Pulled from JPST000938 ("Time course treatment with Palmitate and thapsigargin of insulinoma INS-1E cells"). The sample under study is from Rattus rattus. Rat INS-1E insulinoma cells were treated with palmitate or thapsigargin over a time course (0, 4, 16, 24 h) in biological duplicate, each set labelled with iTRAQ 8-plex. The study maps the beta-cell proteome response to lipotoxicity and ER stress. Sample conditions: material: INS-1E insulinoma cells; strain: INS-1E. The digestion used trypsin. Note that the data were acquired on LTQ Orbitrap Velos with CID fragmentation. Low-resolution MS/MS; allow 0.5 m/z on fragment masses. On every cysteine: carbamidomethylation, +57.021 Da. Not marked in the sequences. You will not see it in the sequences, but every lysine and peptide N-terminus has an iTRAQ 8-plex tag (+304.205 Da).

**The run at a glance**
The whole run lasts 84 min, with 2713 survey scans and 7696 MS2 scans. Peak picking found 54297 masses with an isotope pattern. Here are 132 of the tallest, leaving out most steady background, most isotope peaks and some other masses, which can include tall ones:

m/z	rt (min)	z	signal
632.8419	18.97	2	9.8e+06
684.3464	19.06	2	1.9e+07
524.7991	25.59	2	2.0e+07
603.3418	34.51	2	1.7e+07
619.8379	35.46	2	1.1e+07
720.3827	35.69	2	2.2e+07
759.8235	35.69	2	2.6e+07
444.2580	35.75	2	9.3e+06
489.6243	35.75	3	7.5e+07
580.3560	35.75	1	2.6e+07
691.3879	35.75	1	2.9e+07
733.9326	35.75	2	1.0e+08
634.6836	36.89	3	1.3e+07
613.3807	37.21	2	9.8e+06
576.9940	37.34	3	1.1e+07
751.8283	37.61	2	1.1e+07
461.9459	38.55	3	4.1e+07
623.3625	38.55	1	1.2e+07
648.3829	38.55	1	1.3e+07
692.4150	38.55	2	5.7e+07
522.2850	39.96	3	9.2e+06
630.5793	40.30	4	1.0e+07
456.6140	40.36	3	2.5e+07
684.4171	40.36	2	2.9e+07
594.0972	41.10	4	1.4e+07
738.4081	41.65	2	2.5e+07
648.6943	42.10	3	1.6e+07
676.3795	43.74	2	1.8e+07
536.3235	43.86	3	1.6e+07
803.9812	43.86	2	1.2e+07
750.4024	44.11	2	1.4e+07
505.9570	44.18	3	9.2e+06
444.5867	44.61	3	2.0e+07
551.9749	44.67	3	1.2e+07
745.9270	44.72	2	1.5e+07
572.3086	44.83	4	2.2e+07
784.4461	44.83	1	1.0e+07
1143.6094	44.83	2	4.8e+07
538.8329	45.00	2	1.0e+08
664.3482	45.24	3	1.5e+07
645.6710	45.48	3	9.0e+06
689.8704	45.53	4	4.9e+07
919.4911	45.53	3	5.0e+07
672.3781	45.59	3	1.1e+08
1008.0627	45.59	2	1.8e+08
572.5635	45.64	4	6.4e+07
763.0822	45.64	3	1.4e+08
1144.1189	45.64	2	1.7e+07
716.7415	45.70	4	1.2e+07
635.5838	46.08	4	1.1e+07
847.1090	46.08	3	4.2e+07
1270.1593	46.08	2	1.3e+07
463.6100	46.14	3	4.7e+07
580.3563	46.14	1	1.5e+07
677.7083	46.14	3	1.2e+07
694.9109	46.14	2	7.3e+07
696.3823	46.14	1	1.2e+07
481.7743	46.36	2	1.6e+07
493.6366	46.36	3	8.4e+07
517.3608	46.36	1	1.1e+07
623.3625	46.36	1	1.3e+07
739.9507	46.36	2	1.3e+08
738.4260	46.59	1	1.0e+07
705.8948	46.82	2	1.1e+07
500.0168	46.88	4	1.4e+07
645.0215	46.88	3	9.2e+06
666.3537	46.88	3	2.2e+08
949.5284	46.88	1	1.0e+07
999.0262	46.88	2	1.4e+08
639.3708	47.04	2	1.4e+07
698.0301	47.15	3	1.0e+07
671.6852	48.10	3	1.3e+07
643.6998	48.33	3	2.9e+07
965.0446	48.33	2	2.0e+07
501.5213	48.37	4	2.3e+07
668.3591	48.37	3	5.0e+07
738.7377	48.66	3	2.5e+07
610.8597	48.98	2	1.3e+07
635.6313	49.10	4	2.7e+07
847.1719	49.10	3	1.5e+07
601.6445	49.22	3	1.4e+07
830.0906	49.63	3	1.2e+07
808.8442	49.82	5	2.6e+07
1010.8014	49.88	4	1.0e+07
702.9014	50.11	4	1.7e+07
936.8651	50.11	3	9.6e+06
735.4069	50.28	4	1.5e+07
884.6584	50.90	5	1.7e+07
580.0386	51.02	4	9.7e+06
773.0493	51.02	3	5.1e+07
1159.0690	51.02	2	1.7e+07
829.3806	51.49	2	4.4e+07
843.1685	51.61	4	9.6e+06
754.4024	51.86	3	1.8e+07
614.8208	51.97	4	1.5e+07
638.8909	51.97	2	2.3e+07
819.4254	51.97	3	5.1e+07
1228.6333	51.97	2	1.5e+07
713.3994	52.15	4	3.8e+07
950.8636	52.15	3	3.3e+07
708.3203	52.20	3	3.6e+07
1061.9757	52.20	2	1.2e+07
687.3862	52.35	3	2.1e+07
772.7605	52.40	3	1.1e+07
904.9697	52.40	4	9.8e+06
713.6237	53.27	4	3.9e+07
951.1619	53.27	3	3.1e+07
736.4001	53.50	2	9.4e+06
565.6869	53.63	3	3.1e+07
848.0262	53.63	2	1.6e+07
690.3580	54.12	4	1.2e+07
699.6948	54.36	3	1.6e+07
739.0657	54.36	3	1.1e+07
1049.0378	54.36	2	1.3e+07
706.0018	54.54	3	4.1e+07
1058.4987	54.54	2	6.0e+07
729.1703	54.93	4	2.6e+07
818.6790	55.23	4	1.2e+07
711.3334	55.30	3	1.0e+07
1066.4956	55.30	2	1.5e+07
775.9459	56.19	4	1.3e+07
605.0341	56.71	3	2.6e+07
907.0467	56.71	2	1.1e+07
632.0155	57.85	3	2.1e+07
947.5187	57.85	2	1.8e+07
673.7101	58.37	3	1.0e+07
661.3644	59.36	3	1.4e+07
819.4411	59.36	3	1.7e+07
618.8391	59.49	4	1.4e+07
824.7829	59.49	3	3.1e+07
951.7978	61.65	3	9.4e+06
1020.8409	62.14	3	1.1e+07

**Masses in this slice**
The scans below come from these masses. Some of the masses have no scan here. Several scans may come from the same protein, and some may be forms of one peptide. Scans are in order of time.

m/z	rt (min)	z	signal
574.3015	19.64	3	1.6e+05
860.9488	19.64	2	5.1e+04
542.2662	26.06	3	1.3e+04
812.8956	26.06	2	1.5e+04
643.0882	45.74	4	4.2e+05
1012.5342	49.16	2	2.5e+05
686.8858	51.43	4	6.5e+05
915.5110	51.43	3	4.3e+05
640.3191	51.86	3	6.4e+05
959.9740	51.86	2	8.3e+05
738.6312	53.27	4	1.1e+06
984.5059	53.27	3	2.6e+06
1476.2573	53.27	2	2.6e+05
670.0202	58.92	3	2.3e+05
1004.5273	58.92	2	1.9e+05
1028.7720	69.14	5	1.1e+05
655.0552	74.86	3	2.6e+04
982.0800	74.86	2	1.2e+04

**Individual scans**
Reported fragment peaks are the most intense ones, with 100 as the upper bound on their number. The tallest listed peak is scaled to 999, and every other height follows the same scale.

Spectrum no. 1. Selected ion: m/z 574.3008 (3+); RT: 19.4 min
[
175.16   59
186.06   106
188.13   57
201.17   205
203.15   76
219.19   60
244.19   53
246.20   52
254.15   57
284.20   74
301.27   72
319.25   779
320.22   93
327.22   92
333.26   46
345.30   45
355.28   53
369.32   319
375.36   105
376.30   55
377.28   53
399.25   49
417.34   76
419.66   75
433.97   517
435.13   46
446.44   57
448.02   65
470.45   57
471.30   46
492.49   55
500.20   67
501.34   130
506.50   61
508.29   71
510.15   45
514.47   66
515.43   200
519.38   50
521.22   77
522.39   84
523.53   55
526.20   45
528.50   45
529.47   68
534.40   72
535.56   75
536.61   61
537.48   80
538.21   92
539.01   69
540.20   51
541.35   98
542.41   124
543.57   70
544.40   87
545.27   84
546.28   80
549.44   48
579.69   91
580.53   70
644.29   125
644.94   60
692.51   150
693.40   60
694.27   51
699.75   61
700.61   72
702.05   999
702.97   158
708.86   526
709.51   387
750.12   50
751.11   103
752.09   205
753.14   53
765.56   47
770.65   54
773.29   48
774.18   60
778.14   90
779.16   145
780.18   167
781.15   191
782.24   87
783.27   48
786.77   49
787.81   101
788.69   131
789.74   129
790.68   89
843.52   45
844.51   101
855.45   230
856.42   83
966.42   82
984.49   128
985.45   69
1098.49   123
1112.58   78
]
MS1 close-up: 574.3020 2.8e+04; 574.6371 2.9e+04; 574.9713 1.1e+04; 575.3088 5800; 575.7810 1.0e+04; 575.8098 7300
Candidate peptides:
1. KEYEEDGSR, 99%
Source protein: Beta-centractin (Actr1b, B2RYJ7, Rattus norvegicus)
Peaks accounted for: {"702.05": "b6 2+", "319.25": "y3", "433.97": "b2 2+", "709.51": "a1", "369.32": "b1 2+", "855.45": "y7", "515.43": "b3 2+", "692.51": "y6", "984.49": "y8", "644.29": "b5 2+", "856.42": "y7 iso1", "966.42": "y8-H2O", "301.27": "y3-H2O", "985.45": "y8 iso1", "693.40": "y6 iso1", "175.16": "y1", "244.19": "y2-H2O"}

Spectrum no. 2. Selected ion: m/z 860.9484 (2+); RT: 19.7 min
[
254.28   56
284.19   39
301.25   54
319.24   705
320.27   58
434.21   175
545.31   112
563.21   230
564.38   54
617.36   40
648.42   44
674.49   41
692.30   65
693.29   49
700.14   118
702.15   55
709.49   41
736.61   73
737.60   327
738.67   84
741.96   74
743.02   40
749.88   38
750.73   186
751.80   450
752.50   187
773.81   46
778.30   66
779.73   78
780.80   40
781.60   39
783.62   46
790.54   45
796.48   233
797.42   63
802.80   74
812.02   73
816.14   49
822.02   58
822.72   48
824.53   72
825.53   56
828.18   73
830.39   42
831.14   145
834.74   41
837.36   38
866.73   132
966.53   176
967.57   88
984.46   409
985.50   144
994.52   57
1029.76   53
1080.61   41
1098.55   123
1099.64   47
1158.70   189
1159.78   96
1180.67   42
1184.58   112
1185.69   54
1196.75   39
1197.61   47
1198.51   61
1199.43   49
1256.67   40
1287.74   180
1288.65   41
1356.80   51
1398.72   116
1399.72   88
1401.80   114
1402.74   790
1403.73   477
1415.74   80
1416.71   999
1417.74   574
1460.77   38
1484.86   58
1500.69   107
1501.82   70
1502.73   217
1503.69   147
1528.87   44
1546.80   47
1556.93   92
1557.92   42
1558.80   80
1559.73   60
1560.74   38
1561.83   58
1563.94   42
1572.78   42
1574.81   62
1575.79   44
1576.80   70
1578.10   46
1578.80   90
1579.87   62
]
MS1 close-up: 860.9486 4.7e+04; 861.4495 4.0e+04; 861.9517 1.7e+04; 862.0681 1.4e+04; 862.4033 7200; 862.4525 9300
The same neutral mass as scan 1, at another charge and at about the same time. Shared peaks include scan 1's y3, y6 and y8.
Candidate peptides:
1. KEYEEDGSR, 99%
Source protein: Beta-centractin (Actr1b, B2RYJ7, Rattus norvegicus)
Peaks accounted for: {"1402.74": "b6", "319.24": "y3", "1403.73": "b6 iso1", "984.46": "y8", "737.60": "b1", "563.21": "y5", "1158.70": "b4", "1287.74": "b5", "434.21": "y4", "985.50": "y8 iso1", "866.73": "b2", "545.31": "y5-H2O", "1159.78": "b4 iso1", "738.67": "b1 iso1", "692.30": "y6", "564.38": "y5 iso1", "301.25": "y3-H2O", "1029.76": "b3", "1546.80": "b8", "1528.87": "b8-H2O", "709.49": "a1", "1288.65": "b5 iso1", "837.36": "y7-H2O"}

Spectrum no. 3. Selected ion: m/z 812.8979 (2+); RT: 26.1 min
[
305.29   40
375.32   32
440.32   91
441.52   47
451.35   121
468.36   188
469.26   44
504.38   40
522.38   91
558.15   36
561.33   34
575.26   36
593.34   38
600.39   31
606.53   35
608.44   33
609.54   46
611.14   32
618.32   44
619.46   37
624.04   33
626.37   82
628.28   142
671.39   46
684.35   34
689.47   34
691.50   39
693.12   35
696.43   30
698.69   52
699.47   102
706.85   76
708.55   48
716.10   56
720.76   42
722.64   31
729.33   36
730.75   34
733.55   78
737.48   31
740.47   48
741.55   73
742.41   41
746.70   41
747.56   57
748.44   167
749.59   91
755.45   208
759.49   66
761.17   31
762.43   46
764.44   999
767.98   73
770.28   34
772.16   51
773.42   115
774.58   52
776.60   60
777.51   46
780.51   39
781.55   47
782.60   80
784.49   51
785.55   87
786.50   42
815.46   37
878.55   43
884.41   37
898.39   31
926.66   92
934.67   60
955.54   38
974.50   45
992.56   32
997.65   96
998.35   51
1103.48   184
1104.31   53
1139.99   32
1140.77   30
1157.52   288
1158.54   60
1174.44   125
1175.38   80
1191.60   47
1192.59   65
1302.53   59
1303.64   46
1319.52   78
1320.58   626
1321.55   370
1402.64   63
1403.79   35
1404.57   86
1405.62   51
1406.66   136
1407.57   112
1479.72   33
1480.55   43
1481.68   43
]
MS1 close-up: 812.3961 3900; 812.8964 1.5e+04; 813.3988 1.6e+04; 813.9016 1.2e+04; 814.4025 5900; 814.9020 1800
Candidate peptides:
1. YCADCEAK, 98%
Source protein: Small ArfGAP 1 (Smap1, A0ABK0L9X6, Rattus norvegicus)
Peaks accounted for: {"1157.52": "y7", "468.36": "b1", "1103.48": "b6", "628.28": "b2", "1174.44": "b7", "451.35": "y1", "699.47": "b3", "997.65": "y6", "926.66": "y5", "522.38": "y2", "440.32": "a1", "1175.38": "b7 iso1", "1158.54": "y7 iso1", "1104.31": "b6 iso1", "671.39": "a3", "974.50": "b5", "469.26": "b1 iso1", "504.38": "y2-H2O", "600.39": "a2"}

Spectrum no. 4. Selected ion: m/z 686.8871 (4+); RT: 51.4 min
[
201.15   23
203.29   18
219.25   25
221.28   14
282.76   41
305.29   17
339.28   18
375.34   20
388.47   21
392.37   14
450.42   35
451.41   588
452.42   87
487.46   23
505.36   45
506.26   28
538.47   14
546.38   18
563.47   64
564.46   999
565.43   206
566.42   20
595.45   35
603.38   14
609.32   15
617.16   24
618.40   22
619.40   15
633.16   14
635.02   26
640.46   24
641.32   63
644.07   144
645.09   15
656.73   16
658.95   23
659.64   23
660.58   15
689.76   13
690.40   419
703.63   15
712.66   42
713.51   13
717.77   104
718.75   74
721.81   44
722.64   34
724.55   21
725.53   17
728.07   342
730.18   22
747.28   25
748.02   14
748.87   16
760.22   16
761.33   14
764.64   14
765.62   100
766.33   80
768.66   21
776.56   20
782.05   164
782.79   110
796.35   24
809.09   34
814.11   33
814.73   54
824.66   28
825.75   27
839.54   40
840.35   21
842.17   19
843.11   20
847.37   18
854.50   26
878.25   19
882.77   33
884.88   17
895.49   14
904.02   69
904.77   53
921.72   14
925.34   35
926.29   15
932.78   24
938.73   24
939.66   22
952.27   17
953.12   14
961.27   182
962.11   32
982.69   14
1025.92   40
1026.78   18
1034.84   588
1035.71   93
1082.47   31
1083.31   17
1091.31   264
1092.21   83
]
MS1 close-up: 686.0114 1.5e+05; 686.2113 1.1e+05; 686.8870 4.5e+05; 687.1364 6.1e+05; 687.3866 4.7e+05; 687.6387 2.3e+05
Candidate peptides:
1. SIYGEKFEDENFILK, 99%
Source protein: Peptidyl-prolyl cis-trans isomerase A (Ppia, P10111, Rattus norvegicus)
Peaks accounted for: {"564.46": "y2", "451.41": "y1", "1034.84": "b12 2+", "1091.31": "b13 2+", "565.43": "y2 iso1", "961.27": "b11 2+", "782.05": "b8 2+", "644.07": "b6 2+", "717.77": "b7 2+", "452.42": "y1 iso1", "904.02": "b10 2+", "505.36": "b2", "839.54": "b9 2+", "824.66": "y4", "854.50": "b5", "938.73": "y5", "640.46": "a3", "487.46": "b2-H2O", "730.18": "y9 2+"}

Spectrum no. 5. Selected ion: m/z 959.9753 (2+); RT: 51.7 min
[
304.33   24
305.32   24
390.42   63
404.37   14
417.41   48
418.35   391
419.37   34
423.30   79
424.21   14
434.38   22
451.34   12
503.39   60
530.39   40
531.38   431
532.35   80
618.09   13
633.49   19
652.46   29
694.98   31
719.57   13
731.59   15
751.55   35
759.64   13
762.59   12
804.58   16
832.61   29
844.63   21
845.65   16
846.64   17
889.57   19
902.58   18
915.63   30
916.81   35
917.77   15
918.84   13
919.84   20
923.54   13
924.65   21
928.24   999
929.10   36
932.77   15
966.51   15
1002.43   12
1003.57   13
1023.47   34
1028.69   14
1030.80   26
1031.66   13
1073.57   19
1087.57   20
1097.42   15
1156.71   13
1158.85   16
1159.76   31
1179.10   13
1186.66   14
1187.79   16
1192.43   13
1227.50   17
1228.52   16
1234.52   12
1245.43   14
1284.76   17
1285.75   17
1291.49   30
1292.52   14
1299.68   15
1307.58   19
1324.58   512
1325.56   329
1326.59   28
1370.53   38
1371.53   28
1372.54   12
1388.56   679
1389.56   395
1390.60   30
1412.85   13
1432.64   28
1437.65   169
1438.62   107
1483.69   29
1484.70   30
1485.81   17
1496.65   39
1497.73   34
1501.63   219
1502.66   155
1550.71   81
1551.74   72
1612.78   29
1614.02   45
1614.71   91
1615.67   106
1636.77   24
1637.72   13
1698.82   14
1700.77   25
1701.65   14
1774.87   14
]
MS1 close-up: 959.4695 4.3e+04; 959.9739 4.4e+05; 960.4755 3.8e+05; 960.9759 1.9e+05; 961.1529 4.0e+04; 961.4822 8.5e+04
Candidate peptides:
1. IIPGFM[Oxidation]CQGGDFTR, 99%
Source protein: Peptidyl-prolyl cis-trans isomerase A (Ppia, P10111, Rattus norvegicus)
Peaks accounted for: {"1388.56": "y12", "1324.58": "b9", "531.38": "b2", "1389.56": "y12 iso1", "418.35": "b1", "1325.56": "b9 iso1", "1501.63": "y13", "1502.66": "y13 iso1", "1615.67": "a12", "532.35": "b2 iso1", "423.30": "y3", "390.42": "a1", "503.39": "a2", "1496.65": "b11", "1370.53": "y12-H2O", "751.55": "y13 2+", "1497.73": "b11 iso1", "419.37": "b1 iso1", "694.98": "y12 2+", "1484.70": "y13-NH3", "1291.49": "y11", "832.61": "b5", "652.46": "y6", "1483.69": "y13-H2O", "1087.57": "y9", "1485.81": "y13-NH3 iso1", "424.21": "y3 iso1", "1292.52": "y11 iso1"}

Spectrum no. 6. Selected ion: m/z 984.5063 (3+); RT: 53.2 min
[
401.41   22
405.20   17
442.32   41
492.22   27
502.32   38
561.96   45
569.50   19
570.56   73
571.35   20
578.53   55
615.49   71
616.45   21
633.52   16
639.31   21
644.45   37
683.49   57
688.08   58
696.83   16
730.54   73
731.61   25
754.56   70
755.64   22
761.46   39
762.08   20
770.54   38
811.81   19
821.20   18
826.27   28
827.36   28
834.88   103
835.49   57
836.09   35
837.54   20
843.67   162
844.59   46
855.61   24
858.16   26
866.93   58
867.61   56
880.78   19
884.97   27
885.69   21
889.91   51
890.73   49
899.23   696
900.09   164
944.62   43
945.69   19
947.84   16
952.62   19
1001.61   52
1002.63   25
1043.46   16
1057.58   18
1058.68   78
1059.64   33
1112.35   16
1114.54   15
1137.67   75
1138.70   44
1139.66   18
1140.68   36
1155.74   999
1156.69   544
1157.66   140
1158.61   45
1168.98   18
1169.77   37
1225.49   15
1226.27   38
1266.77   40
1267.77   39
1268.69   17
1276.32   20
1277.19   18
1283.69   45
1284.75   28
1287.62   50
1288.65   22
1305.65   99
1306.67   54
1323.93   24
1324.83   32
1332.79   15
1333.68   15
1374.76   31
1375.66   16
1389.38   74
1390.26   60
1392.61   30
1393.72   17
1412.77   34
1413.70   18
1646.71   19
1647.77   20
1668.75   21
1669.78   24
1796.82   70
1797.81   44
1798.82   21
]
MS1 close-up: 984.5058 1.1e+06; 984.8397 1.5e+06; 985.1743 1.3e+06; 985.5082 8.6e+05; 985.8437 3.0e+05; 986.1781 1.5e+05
Candidate peptides:
1. HQLATDSTFSM[Oxidation]EQPGGTLDLTLIR, 99%
Source protein: Transcription intermediary factor 1-beta (Trim28, O08629, Rattus norvegicus)
Peaks accounted for: {"1155.74": "y11", "899.23": "b13 2+", "1156.69": "y11 iso1", "843.67": "y7", "834.88": "b12 2+", "1305.65": "b9", "1058.68": "y10", "1389.38": "b23 2+", "730.54": "y6", "615.49": "y5", "1796.82": "b13", "754.56": "b4", "683.49": "b3", "578.53": "y11 2+", "1306.67": "b9 iso1", "1001.61": "y9", "844.59": "y7 iso1", "1797.81": "b13 iso1", "944.62": "y8", "442.32": "b1", "1266.77": "y12-NH3", "1267.77": "y12-NH3 iso1", "502.32": "y4", "770.54": "b11 2+", "1140.68": "b8-H2O", "1412.77": "y13", "1059.64": "y10 iso1", "1374.76": "b10-H2O", "731.61": "y6 iso1", "1002.63": "y9 iso1", "855.61": "b5", "401.41": "y3", "755.64": "b4 iso1", "616.45": "y5 iso1", "837.54": "b5-H2O", "945.69": "y8 iso1", "1057.58": "b7", "1413.70": "y13 iso1", "1375.66": "b10-H2O iso1"}

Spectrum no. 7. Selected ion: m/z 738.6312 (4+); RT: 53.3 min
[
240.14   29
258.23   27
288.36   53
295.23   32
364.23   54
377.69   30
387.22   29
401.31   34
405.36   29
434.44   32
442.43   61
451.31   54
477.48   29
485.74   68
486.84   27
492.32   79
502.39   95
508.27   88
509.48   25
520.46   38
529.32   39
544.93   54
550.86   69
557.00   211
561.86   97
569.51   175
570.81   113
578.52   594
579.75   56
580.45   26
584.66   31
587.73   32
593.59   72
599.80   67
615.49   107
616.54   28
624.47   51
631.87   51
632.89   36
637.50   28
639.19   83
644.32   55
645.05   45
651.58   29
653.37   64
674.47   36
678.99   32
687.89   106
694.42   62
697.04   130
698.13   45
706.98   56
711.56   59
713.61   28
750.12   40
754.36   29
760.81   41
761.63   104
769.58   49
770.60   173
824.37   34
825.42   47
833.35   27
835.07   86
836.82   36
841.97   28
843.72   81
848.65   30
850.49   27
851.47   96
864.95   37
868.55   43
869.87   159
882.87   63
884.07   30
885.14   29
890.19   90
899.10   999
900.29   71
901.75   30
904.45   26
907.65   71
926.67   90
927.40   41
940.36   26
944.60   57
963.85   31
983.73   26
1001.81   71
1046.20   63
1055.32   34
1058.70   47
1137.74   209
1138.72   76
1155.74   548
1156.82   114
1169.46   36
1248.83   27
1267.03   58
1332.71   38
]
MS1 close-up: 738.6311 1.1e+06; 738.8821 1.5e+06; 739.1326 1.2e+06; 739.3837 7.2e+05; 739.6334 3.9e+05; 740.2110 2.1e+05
Same neutral mass as scan 6, at another charge and at about the same time. Shared peaks include that scan's y3, y4, y5, y7, y8, y10, y11 and y11 2+.
Candidate peptides:
1. HQLATDSTFSM[Oxidation]EQPGGTLDLTLIR, 99%
Source protein: Transcription intermediary factor 1-beta (Trim28, O08629, Rattus norvegicus)
Peaks accounted for: {"899.10": "b13 2+", "578.52": "y11 2+", "1155.74": "y11", "1137.74": "y11-H2O", "770.60": "b11 2+", "697.04": "b10 2+", "1156.82": "y11 iso1", "570.81": "b8-H2O 2+", "615.49": "y5", "687.89": "b10-H2O 2+", "502.39": "y4", "890.19": "b13-H2O 2+", "926.67": "y8-H2O", "835.07": "b12 2+", "843.72": "y7", "442.43": "b1", "944.60": "y8", "706.98": "y13 2+", "288.36": "y2", "1058.70": "y10", "1332.71": "b22 2+", "401.31": "y3", "616.54": "y5 iso1"}

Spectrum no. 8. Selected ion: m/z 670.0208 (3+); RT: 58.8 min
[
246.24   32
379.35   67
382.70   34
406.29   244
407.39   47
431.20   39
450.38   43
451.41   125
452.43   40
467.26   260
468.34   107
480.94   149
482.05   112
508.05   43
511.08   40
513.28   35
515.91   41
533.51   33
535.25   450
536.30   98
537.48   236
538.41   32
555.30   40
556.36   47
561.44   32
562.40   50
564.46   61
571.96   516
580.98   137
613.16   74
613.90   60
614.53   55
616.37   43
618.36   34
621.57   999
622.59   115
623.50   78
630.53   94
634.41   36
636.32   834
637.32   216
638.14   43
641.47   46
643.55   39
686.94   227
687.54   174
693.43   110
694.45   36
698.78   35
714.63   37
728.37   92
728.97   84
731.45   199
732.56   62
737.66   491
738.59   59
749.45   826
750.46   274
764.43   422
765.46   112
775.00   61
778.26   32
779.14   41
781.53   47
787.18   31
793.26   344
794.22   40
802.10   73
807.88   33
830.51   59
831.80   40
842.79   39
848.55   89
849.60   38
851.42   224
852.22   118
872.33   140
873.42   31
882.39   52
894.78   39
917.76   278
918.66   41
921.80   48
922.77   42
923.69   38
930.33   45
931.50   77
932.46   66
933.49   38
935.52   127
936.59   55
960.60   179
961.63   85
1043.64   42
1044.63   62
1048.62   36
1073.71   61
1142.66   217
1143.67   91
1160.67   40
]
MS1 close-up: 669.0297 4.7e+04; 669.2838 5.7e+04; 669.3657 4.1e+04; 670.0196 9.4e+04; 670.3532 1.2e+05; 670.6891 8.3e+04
Candidate peptides:
1. ECVAPVLSVLTECAR, 99%
Source protein: Chaperone Ric-8A (Ric8a, Q80ZG1, Rattus norvegicus)
Peaks accounted for: {"621.57": "b9-H2O 2+", "636.32": "y5", "749.45": "y6", "571.96": "b8-H2O 2+", "737.66": "b11 2+", "535.25": "y4", "764.43": "b4", "793.26": "b12-H2O 2+", "917.76": "b14 2+", "750.46": "y6 iso1", "406.29": "y3 or a1", "537.48": "b7 2+", "686.94": "b10 2+", "1142.66": "b8-H2O", "637.32": "y5 iso1", "731.45": "y6-H2O", "960.60": "b6", "480.94": "b6 2+", "580.98": "b8 2+", "935.52": "y8", "765.46": "b4 iso1", "693.43": "b3", "536.30": "y4 iso1", "630.53": "b9 2+", "1143.67": "b8-H2O iso1", "848.55": "y7", "961.63": "b6 iso1", "732.56": "y6-H2O iso1", "1073.71": "b7", "936.59": "y8 iso1", "1160.67": "b8", "849.60": "y7 iso1", "694.45": "b3 iso1", "1048.62": "y9", "618.36": "y5-H2O", "246.24": "y2"}

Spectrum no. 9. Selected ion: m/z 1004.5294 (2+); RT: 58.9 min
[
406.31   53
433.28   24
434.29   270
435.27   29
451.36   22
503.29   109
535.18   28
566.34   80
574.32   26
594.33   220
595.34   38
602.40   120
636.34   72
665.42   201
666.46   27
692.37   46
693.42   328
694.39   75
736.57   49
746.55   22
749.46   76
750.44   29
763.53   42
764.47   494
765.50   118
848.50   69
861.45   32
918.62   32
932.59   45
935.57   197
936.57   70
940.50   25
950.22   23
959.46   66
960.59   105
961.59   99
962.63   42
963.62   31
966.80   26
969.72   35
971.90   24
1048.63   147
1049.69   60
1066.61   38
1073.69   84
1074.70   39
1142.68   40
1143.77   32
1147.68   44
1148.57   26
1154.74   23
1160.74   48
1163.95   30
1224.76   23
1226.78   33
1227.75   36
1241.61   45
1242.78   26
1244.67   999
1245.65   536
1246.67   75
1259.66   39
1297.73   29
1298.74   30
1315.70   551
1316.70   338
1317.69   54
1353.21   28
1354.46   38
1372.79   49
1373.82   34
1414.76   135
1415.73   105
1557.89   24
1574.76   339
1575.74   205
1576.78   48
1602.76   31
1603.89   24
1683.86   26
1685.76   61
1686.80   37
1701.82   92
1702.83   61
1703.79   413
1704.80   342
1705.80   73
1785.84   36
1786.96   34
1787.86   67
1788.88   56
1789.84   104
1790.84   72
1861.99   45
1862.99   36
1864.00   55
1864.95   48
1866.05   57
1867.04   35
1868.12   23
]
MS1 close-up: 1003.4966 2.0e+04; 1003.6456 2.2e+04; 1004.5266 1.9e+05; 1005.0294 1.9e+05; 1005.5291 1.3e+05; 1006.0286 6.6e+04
The same neutral mass as scan 8, at another charge and at about the same time. The peaks in common include scan 8's b7, b8, y4, y5, y6, y7, y8 and y9.
Candidate peptides:
1. ECVAPVLSVLTECAR, 99%
Source protein: Chaperone Ric-8A (Ric8a, Q80ZG1, Rattus norvegicus)
Peaks accounted for: {"1244.67": "y11", "1315.70": "y12", "1245.65": "y11 iso1", "764.47": "b4", "1574.76": "y14", "1316.70": "y12 iso1", "693.42": "b3", "434.29": "b1", "594.33": "b2", "1575.74": "y14 iso1", "665.42": "a3", "935.57": "y8", "1048.63": "y9", "1414.76": "y13", "765.50": "b4 iso1", "1415.73": "y13 iso1", "960.59": "b6", "1073.69": "b7", "566.34": "a2", "749.46": "y6", "694.39": "b3 iso1", "636.34": "y5", "936.57": "y8 iso1", "848.50": "y7", "1049.69": "y9 iso1", "1372.79": "b10", "1160.74": "b8", "932.59": "a6", "1147.68": "y10", "1142.68": "b8-H2O", "1074.70": "b7 iso1", "1259.66": "b9", "595.34": "b2 iso1", "1227.75": "y11-NH3", "1373.82": "b10 iso1", "1226.78": "y11-H2O", "861.45": "b5", "1143.77": "b8-H2O iso1", "1298.74": "y12-NH3", "750.44": "y6 iso1", "435.27": "b1 iso1", "1297.73": "y12-H2O", "535.18": "y4", "574.32": "y10 2+", "1148.57": "y10 iso1", "1557.89": "y14-NH3", "746.55": "b4-H2O"}

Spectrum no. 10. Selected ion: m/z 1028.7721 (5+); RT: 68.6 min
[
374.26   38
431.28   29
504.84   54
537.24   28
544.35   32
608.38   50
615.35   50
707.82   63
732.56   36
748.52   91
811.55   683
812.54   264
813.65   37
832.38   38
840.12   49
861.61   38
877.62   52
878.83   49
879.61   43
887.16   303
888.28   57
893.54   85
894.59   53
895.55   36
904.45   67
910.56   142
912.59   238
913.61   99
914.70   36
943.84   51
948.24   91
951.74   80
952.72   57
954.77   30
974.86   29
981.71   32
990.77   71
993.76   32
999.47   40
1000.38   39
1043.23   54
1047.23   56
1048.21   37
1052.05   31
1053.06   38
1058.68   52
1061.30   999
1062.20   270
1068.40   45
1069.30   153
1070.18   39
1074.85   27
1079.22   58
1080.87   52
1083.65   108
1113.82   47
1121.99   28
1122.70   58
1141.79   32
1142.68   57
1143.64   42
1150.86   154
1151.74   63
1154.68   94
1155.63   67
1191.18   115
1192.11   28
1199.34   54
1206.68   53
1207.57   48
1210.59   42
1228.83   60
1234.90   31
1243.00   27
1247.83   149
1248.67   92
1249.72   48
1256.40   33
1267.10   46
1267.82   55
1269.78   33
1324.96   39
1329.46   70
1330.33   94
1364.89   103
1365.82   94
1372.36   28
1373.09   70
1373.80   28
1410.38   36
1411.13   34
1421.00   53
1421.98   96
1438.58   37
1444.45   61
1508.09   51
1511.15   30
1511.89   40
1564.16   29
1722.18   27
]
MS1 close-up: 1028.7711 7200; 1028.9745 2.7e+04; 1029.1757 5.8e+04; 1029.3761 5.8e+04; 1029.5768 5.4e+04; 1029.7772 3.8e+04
Candidate peptides: no confident match

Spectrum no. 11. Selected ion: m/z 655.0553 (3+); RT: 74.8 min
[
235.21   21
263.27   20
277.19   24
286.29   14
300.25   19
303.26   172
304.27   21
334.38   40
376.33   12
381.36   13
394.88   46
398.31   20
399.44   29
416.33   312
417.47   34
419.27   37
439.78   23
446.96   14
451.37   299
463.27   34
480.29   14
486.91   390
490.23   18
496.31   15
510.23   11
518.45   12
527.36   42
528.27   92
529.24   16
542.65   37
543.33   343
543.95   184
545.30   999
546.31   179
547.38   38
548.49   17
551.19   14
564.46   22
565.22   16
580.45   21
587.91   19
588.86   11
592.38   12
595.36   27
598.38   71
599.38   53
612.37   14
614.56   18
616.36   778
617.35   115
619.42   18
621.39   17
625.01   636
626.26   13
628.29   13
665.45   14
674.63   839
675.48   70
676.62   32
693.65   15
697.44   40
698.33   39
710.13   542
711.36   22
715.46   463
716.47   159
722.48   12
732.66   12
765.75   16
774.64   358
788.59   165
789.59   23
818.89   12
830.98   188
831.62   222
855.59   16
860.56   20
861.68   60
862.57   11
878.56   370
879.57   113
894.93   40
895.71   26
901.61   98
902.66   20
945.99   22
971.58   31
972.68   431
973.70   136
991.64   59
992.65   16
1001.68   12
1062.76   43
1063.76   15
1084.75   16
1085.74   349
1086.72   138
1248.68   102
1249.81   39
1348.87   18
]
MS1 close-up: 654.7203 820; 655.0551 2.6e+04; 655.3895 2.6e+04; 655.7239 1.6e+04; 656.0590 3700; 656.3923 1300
Candidate peptides:
1. LEQLLALYVAEIQR, 99%
Source protein: Death domain-associated protein 6 (Daxx, Q8VIB2, Rattus norvegicus)
Peaks accounted for: {"545.30": "y4", "674.63": "b9 2+", "616.36": "y5", "625.01": "b8 2+", "710.13": "b10 2+", "715.46": "y6", "972.68": "b6", "486.91": "b6 2+", "878.56": "y7", "774.64": "b11 2+", "1085.74": "b7", "543.33": "b7 2+", "416.33": "y3", "451.37": "b5 2+", "830.98": "b12 2+", "546.31": "y4 iso1", "303.26": "y2", "788.59": "b4", "716.47": "y6 iso1", "1086.72": "b7 iso1", "973.70": "b6 iso1", "617.35": "y5 iso1", "879.57": "y7 iso1", "1248.68": "b8", "901.61": "b5", "528.27": "y4-NH3", "598.38": "y5-H2O", "675.48": "b3", "991.64": "y8", "1062.76": "y9", "527.36": "y4-H2O", "697.44": "y6-H2O", "1249.81": "b8 iso1", "417.47": "y3 iso1", "676.62": "b3 iso1", "439.78": "y7 2+", "789.59": "b4 iso1", "860.56": "y7-H2O", "398.31": "y3-H2O", "902.66": "b5 iso1", "529.24": "y4-NH3 iso1", "992.65": "y8 iso1", "1063.76": "y9 iso1"}

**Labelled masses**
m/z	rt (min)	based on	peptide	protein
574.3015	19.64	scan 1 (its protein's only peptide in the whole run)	KEYEEDGSR	Actr1b (rests on one peptide)
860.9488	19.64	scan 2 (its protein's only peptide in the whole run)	KEYEEDGSR	Actr1b (rests on one peptide)
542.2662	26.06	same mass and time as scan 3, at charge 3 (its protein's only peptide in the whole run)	YCADCEAK	Smap1 (rests on one peptide)
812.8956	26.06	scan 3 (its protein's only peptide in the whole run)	YCADCEAK	Smap1 (rests on one peptide)
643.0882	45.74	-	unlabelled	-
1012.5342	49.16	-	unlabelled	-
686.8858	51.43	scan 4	SIYGEKFEDENFILK	Ppia
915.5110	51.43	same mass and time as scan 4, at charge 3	SIYGEKFEDENFILK	Ppia
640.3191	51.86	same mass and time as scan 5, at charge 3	IIPGFM[Oxidation]CQGGDFTR	Ppia
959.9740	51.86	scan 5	IIPGFM[Oxidation]CQGGDFTR	Ppia
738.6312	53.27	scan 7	HQLATDSTFSM[Oxidation]EQPGGTLDLTLIR	Trim28
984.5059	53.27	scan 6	HQLATDSTFSM[Oxidation]EQPGGTLDLTLIR	Trim28
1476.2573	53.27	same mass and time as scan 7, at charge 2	HQLATDSTFSM[Oxidation]EQPGGTLDLTLIR	Trim28
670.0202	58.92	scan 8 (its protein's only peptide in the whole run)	ECVAPVLSVLTECAR	Ric8a (rests on one peptide)
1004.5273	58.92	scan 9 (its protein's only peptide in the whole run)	ECVAPVLSVLTECAR	Ric8a (rests on one peptide)
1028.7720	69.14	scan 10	unlabelled	-
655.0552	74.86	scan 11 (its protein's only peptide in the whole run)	LEQLLALYVAEIQR	Daxx (rests on one peptide)
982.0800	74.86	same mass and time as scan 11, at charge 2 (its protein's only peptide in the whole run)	LEQLLALYVAEIQR	Daxx (rests on one peptide)

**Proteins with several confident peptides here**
- Scans 4 and 5: 2 peptides of Peptidyl-prolyl cis-trans isomerase A (Ppia, P10111, Rattus norvegicus). These scans cover residues 56-69 and 77-91 of its 164 residues.